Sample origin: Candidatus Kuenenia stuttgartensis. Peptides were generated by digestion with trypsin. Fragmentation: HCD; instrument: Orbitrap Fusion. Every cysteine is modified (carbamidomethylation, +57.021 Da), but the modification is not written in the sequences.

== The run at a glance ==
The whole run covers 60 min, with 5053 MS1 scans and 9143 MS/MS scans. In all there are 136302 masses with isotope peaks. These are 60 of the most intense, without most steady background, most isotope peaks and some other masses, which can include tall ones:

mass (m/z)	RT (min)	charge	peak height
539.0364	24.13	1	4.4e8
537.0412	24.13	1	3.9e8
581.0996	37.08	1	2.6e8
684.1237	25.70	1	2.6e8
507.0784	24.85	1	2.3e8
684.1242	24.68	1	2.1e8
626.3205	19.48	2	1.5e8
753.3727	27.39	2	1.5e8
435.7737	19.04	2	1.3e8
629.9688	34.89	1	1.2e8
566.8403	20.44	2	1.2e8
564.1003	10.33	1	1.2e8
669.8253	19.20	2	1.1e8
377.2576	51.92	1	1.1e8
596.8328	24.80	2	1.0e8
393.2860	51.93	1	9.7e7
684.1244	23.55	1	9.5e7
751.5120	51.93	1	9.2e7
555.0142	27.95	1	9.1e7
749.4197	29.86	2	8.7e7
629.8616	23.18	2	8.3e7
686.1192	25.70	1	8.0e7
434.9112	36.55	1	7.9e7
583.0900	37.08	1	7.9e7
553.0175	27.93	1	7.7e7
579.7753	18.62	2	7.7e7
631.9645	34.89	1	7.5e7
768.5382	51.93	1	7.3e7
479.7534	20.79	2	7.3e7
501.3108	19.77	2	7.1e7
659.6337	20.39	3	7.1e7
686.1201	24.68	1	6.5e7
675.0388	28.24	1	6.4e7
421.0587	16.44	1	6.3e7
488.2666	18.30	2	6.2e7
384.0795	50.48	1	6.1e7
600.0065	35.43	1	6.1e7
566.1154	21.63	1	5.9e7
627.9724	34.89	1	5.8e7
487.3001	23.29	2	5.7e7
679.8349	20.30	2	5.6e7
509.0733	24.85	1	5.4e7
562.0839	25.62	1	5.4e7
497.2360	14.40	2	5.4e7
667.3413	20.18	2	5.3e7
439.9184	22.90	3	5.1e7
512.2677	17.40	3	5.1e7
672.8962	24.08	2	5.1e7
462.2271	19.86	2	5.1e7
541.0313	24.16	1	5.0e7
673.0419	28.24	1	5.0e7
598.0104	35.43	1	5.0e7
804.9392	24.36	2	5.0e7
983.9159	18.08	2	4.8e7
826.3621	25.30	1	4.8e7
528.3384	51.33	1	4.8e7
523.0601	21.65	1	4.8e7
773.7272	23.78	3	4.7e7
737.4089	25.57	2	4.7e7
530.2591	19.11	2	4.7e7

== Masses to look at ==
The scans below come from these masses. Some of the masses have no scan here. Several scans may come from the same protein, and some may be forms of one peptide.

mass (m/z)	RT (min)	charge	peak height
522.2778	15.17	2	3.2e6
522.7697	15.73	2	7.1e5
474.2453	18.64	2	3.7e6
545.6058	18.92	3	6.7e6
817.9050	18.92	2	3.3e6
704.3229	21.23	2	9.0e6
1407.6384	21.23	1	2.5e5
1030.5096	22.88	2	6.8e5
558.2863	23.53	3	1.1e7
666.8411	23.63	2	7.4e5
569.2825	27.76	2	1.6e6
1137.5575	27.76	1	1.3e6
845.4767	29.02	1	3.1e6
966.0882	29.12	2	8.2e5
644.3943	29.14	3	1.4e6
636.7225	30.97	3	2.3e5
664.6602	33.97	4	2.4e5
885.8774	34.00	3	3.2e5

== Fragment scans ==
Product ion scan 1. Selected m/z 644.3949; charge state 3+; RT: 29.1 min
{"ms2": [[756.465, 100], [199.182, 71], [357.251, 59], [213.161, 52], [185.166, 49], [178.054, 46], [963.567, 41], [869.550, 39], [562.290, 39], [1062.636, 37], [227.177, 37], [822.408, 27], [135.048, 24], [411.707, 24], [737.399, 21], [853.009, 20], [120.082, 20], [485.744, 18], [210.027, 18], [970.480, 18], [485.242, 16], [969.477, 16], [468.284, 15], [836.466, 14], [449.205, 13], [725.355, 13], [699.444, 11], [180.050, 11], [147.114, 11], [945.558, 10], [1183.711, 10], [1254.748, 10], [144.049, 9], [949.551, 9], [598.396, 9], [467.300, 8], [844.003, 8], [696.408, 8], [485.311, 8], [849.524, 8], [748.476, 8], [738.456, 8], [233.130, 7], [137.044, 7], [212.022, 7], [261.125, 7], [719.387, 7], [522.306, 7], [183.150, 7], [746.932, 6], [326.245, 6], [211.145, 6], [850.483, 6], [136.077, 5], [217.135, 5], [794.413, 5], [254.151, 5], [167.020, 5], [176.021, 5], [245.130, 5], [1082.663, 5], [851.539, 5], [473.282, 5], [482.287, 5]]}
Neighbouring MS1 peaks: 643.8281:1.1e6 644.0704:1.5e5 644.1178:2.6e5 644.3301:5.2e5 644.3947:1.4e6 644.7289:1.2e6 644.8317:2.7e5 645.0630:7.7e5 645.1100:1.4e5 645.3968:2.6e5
Hits:
#1 LIVLTHATNVLGTIQPIK (99%)
Protein: cysteine desulfurase (csdB, Q1Q0I8, Kuenenia stuttgartiensis)
Peak annotations: y1 at 147.114; y3 at 357.251; y4 at 485.311; y5 at 598.396; y6 at 699.444; y7 at 756.465; y8 at 869.550; y10 at 1082.663; y11 at 1183.711; y12 at 1254.748; y13²⁺ at 696.408; y14²⁺ at 746.932; y16²⁺ at 853.009; b2 at 227.177; b3 at 326.245; b7 at 748.476; b8 at 849.524; b9 at 963.567; b9²⁺ at 482.287; b10 at 1062.636; y4-H2O at 467.300; y4-NH3 at 468.284; y7-H2O at 738.456; y8-H2O at 851.539; y16-H2O²⁺ at 844.003; b9-H2O at 945.558; b9-H2O²⁺ at 473.282; a2 at 199.182; internal PI-CO at 183.150; internal IV-CO at 185.166; internal PI at 211.145; internal IV at 213.161

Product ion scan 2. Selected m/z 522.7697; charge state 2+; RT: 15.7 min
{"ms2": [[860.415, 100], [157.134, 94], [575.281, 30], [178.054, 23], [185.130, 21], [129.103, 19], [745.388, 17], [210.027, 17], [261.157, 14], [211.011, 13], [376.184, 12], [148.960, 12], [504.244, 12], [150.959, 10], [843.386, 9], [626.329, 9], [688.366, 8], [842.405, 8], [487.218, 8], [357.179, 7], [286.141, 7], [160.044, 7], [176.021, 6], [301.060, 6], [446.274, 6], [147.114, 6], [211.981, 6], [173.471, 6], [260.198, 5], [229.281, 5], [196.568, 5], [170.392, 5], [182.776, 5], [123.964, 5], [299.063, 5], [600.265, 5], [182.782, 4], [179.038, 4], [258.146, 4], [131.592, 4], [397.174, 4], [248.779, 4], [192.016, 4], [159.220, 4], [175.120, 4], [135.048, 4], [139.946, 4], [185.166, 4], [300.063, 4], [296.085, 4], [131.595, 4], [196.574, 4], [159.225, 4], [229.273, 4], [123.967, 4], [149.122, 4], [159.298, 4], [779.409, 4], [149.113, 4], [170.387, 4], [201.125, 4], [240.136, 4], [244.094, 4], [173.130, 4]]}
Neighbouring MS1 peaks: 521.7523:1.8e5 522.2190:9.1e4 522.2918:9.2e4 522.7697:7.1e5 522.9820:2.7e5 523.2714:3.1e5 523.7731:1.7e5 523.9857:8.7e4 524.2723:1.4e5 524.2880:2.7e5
Hits:
#1 ALN(+0.98)GLAQDNK (99%)
Protein: cysteine desulfurase (csdB, Q1Q0I8, Kuenenia stuttgartiensis)
Peak annotations: y1 at 147.114; y2 at 261.157; y3 at 376.184; y4 at 504.244; y5 at 575.281; y6 at 688.366; y7 at 745.388; y8 at 860.415; b2 at 185.130; b4 at 357.179; y1-H2O at 129.103; y4-NH3 at 487.218; y8-H2O at 842.405; y8-NH3 at 843.386; a2 at 157.134; internal QD at 244.094; internal LN(+0.98)G at 286.141

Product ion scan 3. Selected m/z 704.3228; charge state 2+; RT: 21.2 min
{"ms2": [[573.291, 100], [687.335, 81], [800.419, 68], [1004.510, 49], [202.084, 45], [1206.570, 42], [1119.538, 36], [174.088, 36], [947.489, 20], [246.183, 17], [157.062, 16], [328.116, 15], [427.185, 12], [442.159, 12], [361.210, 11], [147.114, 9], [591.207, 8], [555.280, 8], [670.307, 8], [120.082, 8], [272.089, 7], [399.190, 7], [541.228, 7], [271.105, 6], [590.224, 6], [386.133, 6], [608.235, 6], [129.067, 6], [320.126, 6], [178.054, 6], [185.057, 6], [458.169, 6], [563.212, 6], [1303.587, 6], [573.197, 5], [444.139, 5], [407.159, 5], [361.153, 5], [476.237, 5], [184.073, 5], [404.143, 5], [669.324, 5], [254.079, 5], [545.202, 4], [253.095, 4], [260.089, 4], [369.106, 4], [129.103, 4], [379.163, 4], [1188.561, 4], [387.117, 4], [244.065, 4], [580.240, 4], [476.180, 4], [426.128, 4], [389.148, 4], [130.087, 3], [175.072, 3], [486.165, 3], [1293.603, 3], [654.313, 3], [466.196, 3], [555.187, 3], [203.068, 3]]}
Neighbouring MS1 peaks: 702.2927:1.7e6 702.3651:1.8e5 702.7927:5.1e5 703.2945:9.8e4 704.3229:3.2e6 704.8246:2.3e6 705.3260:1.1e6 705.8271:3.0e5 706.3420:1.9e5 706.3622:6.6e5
Hits:
#1 NSSDGFINPDDVK (99%)
Protein: cysteine desulfurase (csdB, Q1Q0I8, Kuenenia stuttgartiensis)
Peak annotations: y1 at 147.114; y2 at 246.183; y3 at 361.210; y4 at 476.237; y5 at 573.291; y6 at 687.335; y7 at 800.419; y8 at 947.489; y9 at 1004.510; y10 at 1119.538; y11 at 1206.570; y12 at 1293.603; b2 at 202.084; b4 at 404.143; b6 at 608.235; y1-H2O at 129.103; y1-NH3 at 130.087; y5-H2O at 555.280; y6-H2O at 669.324; y6-NH3 at 670.307; y11-H2O at 1188.561; b2-H2O at 184.073; b2-NH3 at 185.057; b3-H2O at 271.105; b3-NH3 at 272.089; b4-H2O at 386.133; b4-NH3 at 387.117; b5-NH3 at 444.139; b6-H2O at 590.224; b6-NH3 at 591.207; a2 at 174.088; a6 at 580.240; internal SS-H2O at 157.062; internal SS at 175.072; internal SD at 203.068; internal SDG at 260.089; internal DGF at 320.126; internal PDD at 328.116; internal SDGF at 407.159; internal PDDV at 427.185; internal NPDD at 442.159; immonium F at 120.082

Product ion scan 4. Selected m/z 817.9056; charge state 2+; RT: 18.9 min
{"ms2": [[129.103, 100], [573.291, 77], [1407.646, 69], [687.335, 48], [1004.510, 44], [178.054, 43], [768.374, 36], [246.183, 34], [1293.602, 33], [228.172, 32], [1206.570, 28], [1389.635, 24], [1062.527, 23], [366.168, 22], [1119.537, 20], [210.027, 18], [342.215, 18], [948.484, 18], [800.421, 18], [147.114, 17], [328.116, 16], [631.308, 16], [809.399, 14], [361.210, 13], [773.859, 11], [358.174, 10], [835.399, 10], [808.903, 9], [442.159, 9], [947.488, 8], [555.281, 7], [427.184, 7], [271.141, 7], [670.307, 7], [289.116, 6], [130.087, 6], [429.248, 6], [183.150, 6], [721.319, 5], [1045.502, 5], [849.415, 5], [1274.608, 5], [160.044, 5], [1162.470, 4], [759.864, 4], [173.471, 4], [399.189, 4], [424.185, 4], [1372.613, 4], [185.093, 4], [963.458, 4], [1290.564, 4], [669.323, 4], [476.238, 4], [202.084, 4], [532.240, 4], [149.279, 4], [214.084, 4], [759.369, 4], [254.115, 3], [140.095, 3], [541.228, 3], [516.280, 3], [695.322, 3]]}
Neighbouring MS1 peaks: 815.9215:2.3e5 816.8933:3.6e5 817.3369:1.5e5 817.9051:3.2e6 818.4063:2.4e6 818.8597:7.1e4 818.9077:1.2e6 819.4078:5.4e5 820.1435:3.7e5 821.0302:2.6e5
Relative to scan 3, the neutral mass is about 227.17 Da heavier. Recurring here: scan 3's y5, y6, y7, y8, y9, y10, y11 and y12. Moved by the same mass: that scan's b2 to 429.248 (b4 here), b4 to 631.308 (b6 here), b6 to 835.399 (b8 here).
Hits:
#1 VKNSSDGFINPDDVK (99%)
Protein: cysteine desulfurase (csdB, Q1Q0I8, Kuenenia stuttgartiensis)
Peak annotations: y1 at 147.114; y2 at 246.183; y3 at 361.210; y4 at 476.238; y5 at 573.291; y6 at 687.335; y7 at 800.421; y8 at 947.488; y9 at 1004.510; y10 at 1119.537; y11 at 1206.570; y12 at 1293.602; y13 at 1407.646; y14²⁺ at 768.374; b2 at 228.172; b3 at 342.215; b4 at 429.248; b5 at 516.280; b6 at 631.308; b8 at 835.399; b9 at 948.484; b10 at 1062.527; b12 at 1274.608; b13 at 1389.635; b13²⁺ at 695.322; y1-H2O at 129.103; y1-NH3 at 130.087; y5-H2O at 555.281; y6-H2O at 669.323; y14-H2O²⁺ at 759.369; y14-NH3²⁺ at 759.864; b10-NH3 at 1045.502; b13-NH3 at 1372.613; prec-H2O²⁺ at 808.903; prec-NH3²⁺ at 809.399; internal NS at 202.084; internal NSS at 289.116; internal PDD at 328.116; internal PDDV at 427.184; internal NPDD at 442.159

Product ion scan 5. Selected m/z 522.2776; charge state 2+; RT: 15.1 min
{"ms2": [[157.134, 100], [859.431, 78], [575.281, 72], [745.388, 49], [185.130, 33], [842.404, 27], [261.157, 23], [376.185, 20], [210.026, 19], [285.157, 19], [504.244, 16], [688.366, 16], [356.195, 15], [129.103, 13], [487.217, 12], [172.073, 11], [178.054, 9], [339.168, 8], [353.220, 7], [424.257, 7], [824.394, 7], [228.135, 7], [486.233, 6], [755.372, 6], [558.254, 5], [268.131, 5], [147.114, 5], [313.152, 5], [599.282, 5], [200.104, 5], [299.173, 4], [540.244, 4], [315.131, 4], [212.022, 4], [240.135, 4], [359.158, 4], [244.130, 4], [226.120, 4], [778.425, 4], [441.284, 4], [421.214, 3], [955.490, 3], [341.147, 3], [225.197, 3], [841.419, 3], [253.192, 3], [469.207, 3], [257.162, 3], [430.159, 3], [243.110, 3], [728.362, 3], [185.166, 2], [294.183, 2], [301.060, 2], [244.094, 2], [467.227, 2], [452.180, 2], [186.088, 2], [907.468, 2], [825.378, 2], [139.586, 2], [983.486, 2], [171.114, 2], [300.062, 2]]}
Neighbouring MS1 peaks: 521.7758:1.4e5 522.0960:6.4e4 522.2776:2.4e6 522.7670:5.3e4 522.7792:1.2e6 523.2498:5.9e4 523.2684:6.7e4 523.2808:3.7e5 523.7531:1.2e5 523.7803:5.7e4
Against scan 2, the neutral mass is about 0.98 Da lighter. Shared peaks include that scan's b2, y1, y2, y3, y4, y5, y6 and y7. Shifted by that mass: scan 2's b4 to 356.195, y8 to 859.431.
Hits:
#1 ALNGLAQDNK (99%)
Protein: cysteine desulfurase (csdB, Q1Q0I8, Kuenenia stuttgartiensis)
Peak annotations: y1 at 147.114; y2 at 261.157; y3 at 376.185; y4 at 504.244; y5 at 575.281; y6 at 688.366; y7 at 745.388; y8 at 859.431; b2 at 185.130; b3 at 299.173; b4 at 356.195; y1-H2O at 129.103; y2-NH3 at 244.130; y3-NH3 at 359.158; y4-H2O at 486.233; y4-NH3 at 487.217; y5-NH3 at 558.254; y7-NH3 at 728.362; y8-H2O at 841.419; y8-NH3 at 842.404; y8-H2O²⁺ at 421.214; y9-NH3 at 955.490; b4-NH3 at 339.168; a2 at 157.134; internal GL at 171.114; internal NG at 172.073; internal AQ at 200.104; internal LN at 228.135; internal QD at 244.094; internal LNG at 285.157; internal AQD at 315.131

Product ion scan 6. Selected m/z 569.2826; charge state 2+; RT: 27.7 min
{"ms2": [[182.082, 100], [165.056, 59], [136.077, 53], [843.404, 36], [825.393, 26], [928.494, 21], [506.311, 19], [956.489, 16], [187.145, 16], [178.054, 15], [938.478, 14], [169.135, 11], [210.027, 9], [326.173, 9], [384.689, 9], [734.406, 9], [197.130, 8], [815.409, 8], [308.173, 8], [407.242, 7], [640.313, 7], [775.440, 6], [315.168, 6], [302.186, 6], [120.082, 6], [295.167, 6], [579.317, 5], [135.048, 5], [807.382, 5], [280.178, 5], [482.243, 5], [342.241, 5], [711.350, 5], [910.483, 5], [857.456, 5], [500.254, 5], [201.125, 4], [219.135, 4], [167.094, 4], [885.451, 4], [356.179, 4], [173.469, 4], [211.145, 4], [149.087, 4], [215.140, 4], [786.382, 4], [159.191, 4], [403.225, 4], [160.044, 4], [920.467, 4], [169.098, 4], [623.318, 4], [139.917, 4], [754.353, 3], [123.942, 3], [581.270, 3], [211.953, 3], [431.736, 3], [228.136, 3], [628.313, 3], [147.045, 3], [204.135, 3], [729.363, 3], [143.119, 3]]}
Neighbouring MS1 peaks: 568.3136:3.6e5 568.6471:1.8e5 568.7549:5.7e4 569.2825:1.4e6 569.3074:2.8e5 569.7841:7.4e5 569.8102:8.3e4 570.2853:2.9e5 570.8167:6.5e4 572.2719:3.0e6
Hits:
#1 APFGPTGTGGLY (99%)
Protein: cysteine desulfurase (csdB, Q1Q0I8, Kuenenia stuttgartiensis)
Peak annotations: y1 at 182.082; y2 at 295.167; b2 at 169.098; b7 at 628.313; b8 at 729.363; b9 at 786.382; b10 at 843.404; b11 at 956.489; b8-H2O at 711.350; b10-H2O at 825.393; b11-H2O at 938.478; a10 at 815.409; a11 at 928.494; internal GGL at 228.136; internal PFGPT at 500.254; immonium F at 120.082; immonium Y at 136.077

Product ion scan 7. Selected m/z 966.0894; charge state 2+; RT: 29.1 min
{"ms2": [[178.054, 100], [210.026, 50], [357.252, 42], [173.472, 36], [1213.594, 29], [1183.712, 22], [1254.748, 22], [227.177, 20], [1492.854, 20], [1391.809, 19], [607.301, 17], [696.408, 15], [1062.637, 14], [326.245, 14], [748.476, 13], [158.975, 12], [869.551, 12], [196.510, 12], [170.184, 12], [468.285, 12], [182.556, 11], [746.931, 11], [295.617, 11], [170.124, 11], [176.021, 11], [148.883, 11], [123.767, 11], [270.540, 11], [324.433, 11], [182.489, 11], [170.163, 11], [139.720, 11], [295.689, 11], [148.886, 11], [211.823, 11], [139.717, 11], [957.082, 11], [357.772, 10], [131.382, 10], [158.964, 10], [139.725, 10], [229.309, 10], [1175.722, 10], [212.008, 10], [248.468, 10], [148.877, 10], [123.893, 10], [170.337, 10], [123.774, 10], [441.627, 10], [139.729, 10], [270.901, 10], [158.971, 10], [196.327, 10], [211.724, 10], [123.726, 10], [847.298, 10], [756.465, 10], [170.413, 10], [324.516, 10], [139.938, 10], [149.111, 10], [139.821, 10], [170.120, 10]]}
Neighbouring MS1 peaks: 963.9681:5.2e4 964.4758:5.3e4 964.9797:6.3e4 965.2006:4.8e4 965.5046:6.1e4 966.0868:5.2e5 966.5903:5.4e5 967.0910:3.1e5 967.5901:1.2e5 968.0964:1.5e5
The same neutral mass as scan 1, at another charge and at about the same time. Shared peaks include that scan's b10, y3, y7, y8, y11, y12, y13²⁺ and y14²⁺.
Hits:
#1 LIVLTHATNVLGTIQPIK (99%)
Protein: cysteine desulfurase (csdB, Q1Q0I8, Kuenenia stuttgartiensis)
Peak annotations: y3 at 357.252; y7 at 756.465; y8 at 869.551; y11 at 1183.712; y12 at 1254.748; y13 at 1391.809; y13²⁺ at 696.408; y14 at 1492.854; y14²⁺ at 746.931; b2 at 227.177; b3 at 326.245; b7 at 748.476; b10 at 1062.637; b11 at 1175.722; y4-NH3 at 468.285; prec-H2O²⁺ at 957.082

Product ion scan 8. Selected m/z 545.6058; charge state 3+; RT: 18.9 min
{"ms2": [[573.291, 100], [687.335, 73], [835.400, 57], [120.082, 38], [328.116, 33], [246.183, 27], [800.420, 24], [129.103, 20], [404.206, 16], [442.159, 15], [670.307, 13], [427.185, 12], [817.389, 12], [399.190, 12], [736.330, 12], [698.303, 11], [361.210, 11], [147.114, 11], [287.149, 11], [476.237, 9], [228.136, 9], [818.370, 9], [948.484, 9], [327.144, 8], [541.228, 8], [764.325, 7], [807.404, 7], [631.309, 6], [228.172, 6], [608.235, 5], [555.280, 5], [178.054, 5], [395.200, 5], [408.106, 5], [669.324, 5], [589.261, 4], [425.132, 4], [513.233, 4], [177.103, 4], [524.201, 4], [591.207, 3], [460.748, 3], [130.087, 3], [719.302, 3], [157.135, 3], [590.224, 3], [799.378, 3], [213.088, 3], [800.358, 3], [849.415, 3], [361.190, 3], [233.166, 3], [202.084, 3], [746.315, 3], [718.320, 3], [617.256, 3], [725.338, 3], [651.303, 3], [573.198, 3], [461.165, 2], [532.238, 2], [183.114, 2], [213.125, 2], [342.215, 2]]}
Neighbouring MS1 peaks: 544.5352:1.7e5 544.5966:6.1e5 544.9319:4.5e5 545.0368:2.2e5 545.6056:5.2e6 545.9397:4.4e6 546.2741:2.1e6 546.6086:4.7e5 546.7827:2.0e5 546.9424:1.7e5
The same neutral mass as scan 4, at another charge and at about the same time. The peaks in common include that scan's b9, y1, y2, y3, y4, y5, y6 and y7.
Hits:
#1 VKNSSDGFINPDDVK (99%)
Protein: cysteine desulfurase (csdB, Q1Q0I8, Kuenenia stuttgartiensis)
Peak annotations: y1 at 147.114; y2 at 246.183; y3 at 361.210; y4 at 476.237; y5 at 573.291; y5²⁺ at 287.149; y6 at 687.335; y7 at 800.420; b2 at 228.172; b3 at 342.215; b6 at 631.309; b8 at 835.400; b9 at 948.484; y1-H2O at 129.103; y1-NH3 at 130.087; y5-H2O at 555.280; y6-H2O at 669.324; b8-H2O at 817.389; b8-NH3 at 818.370; a8 at 807.404; internal NS at 202.084; internal PD at 213.088; internal IN at 228.136; internal PDD at 328.116; internal PDDV at 427.185; internal NPDD at 442.159; immonium F at 120.082

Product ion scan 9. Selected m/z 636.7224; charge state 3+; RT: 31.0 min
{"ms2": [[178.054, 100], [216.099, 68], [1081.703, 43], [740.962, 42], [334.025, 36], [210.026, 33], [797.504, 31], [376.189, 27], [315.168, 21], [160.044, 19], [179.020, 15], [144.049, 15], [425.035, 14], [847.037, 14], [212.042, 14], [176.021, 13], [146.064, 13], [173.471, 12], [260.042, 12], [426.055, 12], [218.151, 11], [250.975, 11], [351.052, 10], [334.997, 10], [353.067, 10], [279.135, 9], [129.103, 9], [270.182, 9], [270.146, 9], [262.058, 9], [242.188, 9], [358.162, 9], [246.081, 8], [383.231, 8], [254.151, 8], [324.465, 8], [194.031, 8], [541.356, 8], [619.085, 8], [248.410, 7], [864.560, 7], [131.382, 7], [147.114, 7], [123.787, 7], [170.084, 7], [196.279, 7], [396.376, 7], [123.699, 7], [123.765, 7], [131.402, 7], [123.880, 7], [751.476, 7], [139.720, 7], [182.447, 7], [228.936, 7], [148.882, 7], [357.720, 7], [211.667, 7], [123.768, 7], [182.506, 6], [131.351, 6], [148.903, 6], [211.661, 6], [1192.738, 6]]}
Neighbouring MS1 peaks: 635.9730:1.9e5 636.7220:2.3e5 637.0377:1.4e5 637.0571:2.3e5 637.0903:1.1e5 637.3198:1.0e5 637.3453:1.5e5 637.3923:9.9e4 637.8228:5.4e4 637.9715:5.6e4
Hits:
#1 TNVLGTIQPIKEIGLIAK (90%)
Protein: cysteine desulfurase (csdB, Q1Q0I8, Kuenenia stuttgartiensis)
Peak annotations: y1 at 147.114; y2 at 218.151; y10 at 1081.703; y10²⁺ at 541.356; y14²⁺ at 740.962; y15²⁺ at 797.504; y16²⁺ at 847.037; b2 at 216.099; b3 at 315.168; y1-H2O at 129.103; y11-NH3 at 1192.738; internal VLG at 270.182

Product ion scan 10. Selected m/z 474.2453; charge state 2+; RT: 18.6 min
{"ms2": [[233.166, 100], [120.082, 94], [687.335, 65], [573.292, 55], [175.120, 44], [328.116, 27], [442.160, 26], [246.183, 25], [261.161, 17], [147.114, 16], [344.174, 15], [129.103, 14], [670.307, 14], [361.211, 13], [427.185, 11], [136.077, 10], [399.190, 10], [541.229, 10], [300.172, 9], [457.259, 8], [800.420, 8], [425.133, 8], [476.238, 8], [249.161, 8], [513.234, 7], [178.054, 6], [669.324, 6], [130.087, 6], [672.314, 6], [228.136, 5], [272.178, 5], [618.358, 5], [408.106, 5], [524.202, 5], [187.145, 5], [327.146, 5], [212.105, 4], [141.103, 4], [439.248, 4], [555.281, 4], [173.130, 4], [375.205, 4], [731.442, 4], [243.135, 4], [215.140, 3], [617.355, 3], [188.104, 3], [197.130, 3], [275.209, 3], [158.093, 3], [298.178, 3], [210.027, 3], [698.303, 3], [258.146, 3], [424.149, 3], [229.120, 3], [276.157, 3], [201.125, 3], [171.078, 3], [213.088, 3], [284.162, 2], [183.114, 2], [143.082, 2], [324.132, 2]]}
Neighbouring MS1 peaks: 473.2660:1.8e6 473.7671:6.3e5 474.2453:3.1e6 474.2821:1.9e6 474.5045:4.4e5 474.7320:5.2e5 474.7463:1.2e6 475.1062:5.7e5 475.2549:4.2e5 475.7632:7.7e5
Compared with scan 3, the neutral mass is about 460.16 Da lighter. Shared peaks include scan 3's y1, y2, y3, y4, y5, y6 and y7.
Hits:
#1 FINPDDVK (99%)
Protein: cysteine desulfurase (csdB, Q1Q0I8, Kuenenia stuttgartiensis)
Peak annotations: y1 at 147.114; y2 at 246.183; y3 at 361.211; y4 at 476.238; y5 at 573.292; y6 at 687.335; y6²⁺ at 344.174; y7 at 800.420; b2 at 261.161; b3 at 375.205; y1-H2O at 129.103; y1-NH3 at 130.087; y5-H2O at 555.281; y6-H2O at 669.324; y6-NH3 at 670.307; a2 at 233.166; internal NP at 212.105; internal PD at 213.088; internal IN at 228.136; internal PDD at 328.116; internal PDDV at 427.185; internal NPDD at 442.160; immonium F at 120.082

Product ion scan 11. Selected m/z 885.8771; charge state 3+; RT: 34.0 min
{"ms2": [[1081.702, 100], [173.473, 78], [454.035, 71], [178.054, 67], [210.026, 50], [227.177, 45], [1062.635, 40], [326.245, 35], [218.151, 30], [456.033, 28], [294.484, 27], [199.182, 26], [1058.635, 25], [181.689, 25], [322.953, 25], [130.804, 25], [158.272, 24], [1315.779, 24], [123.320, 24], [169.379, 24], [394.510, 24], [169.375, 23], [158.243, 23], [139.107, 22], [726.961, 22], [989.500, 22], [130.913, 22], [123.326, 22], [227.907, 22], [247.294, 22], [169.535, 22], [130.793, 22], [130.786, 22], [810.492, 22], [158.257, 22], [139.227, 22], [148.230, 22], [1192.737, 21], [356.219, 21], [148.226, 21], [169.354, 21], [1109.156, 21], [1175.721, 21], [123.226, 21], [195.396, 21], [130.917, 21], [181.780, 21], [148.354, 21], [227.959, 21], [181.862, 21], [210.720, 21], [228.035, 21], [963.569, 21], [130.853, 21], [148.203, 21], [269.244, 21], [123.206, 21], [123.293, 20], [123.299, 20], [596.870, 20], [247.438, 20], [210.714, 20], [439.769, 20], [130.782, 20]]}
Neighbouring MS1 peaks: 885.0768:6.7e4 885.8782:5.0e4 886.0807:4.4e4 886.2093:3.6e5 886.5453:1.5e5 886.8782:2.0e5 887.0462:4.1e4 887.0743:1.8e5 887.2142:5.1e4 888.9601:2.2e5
Against scan 7, the neutral mass is about 724.45 Da heavier. Recurring here: scan 7's b2, b3, b10 and b11. Moved by the same mass, divided by the ion's charge: that scan's y3 to 1081.702 (y10 here), y13²⁺ to 1058.635 (y20²⁺ here), y14²⁺ to 1109.156 (y21²⁺ here).
Hits:
#1 LIVLTHATNVLGTIQPIKEIGLIAK (90%)
Protein: cysteine desulfurase (csdB, Q1Q0I8, Kuenenia stuttgartiensis)
Peak annotations: y2 at 218.151; y10 at 1081.702; y20²⁺ at 1058.635; y21²⁺ at 1109.156; y23³⁺ at 810.492; b2 at 227.177; b3 at 326.245; b9 at 963.569; b10 at 1062.635; b11 at 1175.721; y11-NH3 at 1192.737; y11-NH3²⁺ at 596.870; b13-H2O at 1315.779; a2 at 199.182

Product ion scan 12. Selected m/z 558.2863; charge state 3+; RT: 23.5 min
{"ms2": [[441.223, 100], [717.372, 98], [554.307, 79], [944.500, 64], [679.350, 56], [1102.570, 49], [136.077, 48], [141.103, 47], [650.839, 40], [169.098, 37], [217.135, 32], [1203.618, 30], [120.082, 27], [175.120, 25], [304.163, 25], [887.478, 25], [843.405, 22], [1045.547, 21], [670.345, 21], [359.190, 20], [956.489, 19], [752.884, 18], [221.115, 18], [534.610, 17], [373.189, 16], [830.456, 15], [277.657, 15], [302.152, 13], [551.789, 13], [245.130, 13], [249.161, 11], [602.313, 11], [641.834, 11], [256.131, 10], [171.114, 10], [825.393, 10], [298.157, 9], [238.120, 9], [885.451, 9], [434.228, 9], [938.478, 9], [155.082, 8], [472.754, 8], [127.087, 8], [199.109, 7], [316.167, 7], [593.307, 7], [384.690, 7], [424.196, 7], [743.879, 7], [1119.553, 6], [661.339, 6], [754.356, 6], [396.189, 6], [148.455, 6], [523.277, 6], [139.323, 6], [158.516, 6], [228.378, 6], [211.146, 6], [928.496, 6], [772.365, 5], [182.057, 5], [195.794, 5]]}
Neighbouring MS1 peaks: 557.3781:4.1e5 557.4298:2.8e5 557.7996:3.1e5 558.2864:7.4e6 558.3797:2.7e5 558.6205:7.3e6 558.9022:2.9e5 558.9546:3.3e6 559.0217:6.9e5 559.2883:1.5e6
Compared with scan 6, the neutral mass is about 535.29 Da heavier. Shared peaks include scan 6's b2, b10 and b11. Shifted by that mass: that scan's y1 to 717.372 (y5 here), y2 to 830.456 (y6 here).
Hits:
#1 APFGPTGTGGLYIHER (98%)
Protein: cysteine desulfurase (csdB, Q1Q0I8, Kuenenia stuttgartiensis)
Peak annotations: y1 at 175.120; y2 at 304.163; y3 at 441.223; y3²⁺ at 221.115; y4 at 554.307; y4²⁺ at 277.657; y5 at 717.372; y5²⁺ at 359.190; y6 at 830.456; y7 at 887.478; y8 at 944.500; y8²⁺ at 472.754; y9 at 1045.547; y9²⁺ at 523.277; y10 at 1102.570; y10²⁺ at 551.789; y11 at 1203.618; y11²⁺ at 602.313; y12²⁺ at 650.839; y13²⁺ at 679.350; y14²⁺ at 752.884; y15³⁺ at 534.610; b2 at 169.098; b3 at 316.167; b4 at 373.189; b10 at 843.405; b11 at 956.489; b12 at 1119.553; y3-NH3 at 424.196; y11-H2O²⁺ at 593.307; y12-H2O²⁺ at 641.834; y13-H2O²⁺ at 670.345; y14-H2O²⁺ at 743.879; b3-H2O at 298.157; b10-H2O at 825.393; b11-H2O at 938.478; a2 at 141.103; a11 at 928.496; internal GP-CO at 127.087; internal GP at 155.082; internal GL at 171.114; internal PT at 199.109; internal PF-CO at 217.135; internal GPT-H2O at 238.120; internal PF at 245.130; internal GPT at 256.131; internal PFG at 302.152; immonium F at 120.082; immonium Y at 136.077

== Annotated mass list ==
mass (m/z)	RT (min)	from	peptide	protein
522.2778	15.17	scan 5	ALNGLAQDNK	csdB
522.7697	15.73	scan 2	ALN(+0.98)GLAQDNK	csdB
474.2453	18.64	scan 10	FINPDDVK	csdB
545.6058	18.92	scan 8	VKNSSDGFINPDDVK	csdB
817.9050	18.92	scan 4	VKNSSDGFINPDDVK	csdB
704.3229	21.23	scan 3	NSSDGFINPDDVK	csdB
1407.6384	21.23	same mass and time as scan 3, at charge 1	NSSDGFINPDDVK	csdB
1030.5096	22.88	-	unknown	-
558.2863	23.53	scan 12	APFGPTGTGGLYIHER	csdB
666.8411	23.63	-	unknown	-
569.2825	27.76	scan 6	APFGPTGTGGLY	csdB
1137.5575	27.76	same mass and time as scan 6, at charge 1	APFGPTGTGGLY	csdB
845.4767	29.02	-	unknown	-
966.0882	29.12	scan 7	LIVLTHATNVLGTIQPIK	csdB
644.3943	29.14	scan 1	LIVLTHATNVLGTIQPIK	csdB
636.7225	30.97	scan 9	TNVLGTIQPIKEIGLIAK	csdB
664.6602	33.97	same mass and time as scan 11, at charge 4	LIVLTHATNVLGTIQPIKEIGLIAK	csdB
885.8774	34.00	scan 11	LIVLTHATNVLGTIQPIKEIGLIAK	csdB

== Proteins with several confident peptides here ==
- Scans 1, 2, 3, 4, 5, 6, 7, 8, 9, 10, 11 and 12: 9 peptides of cysteine desulfurase (csdB, Q1Q0I8, Kuenenia stuttgartiensis). These scans cover residues 103-112, 118-132, 141-165 and 201-216 of its 383 residues.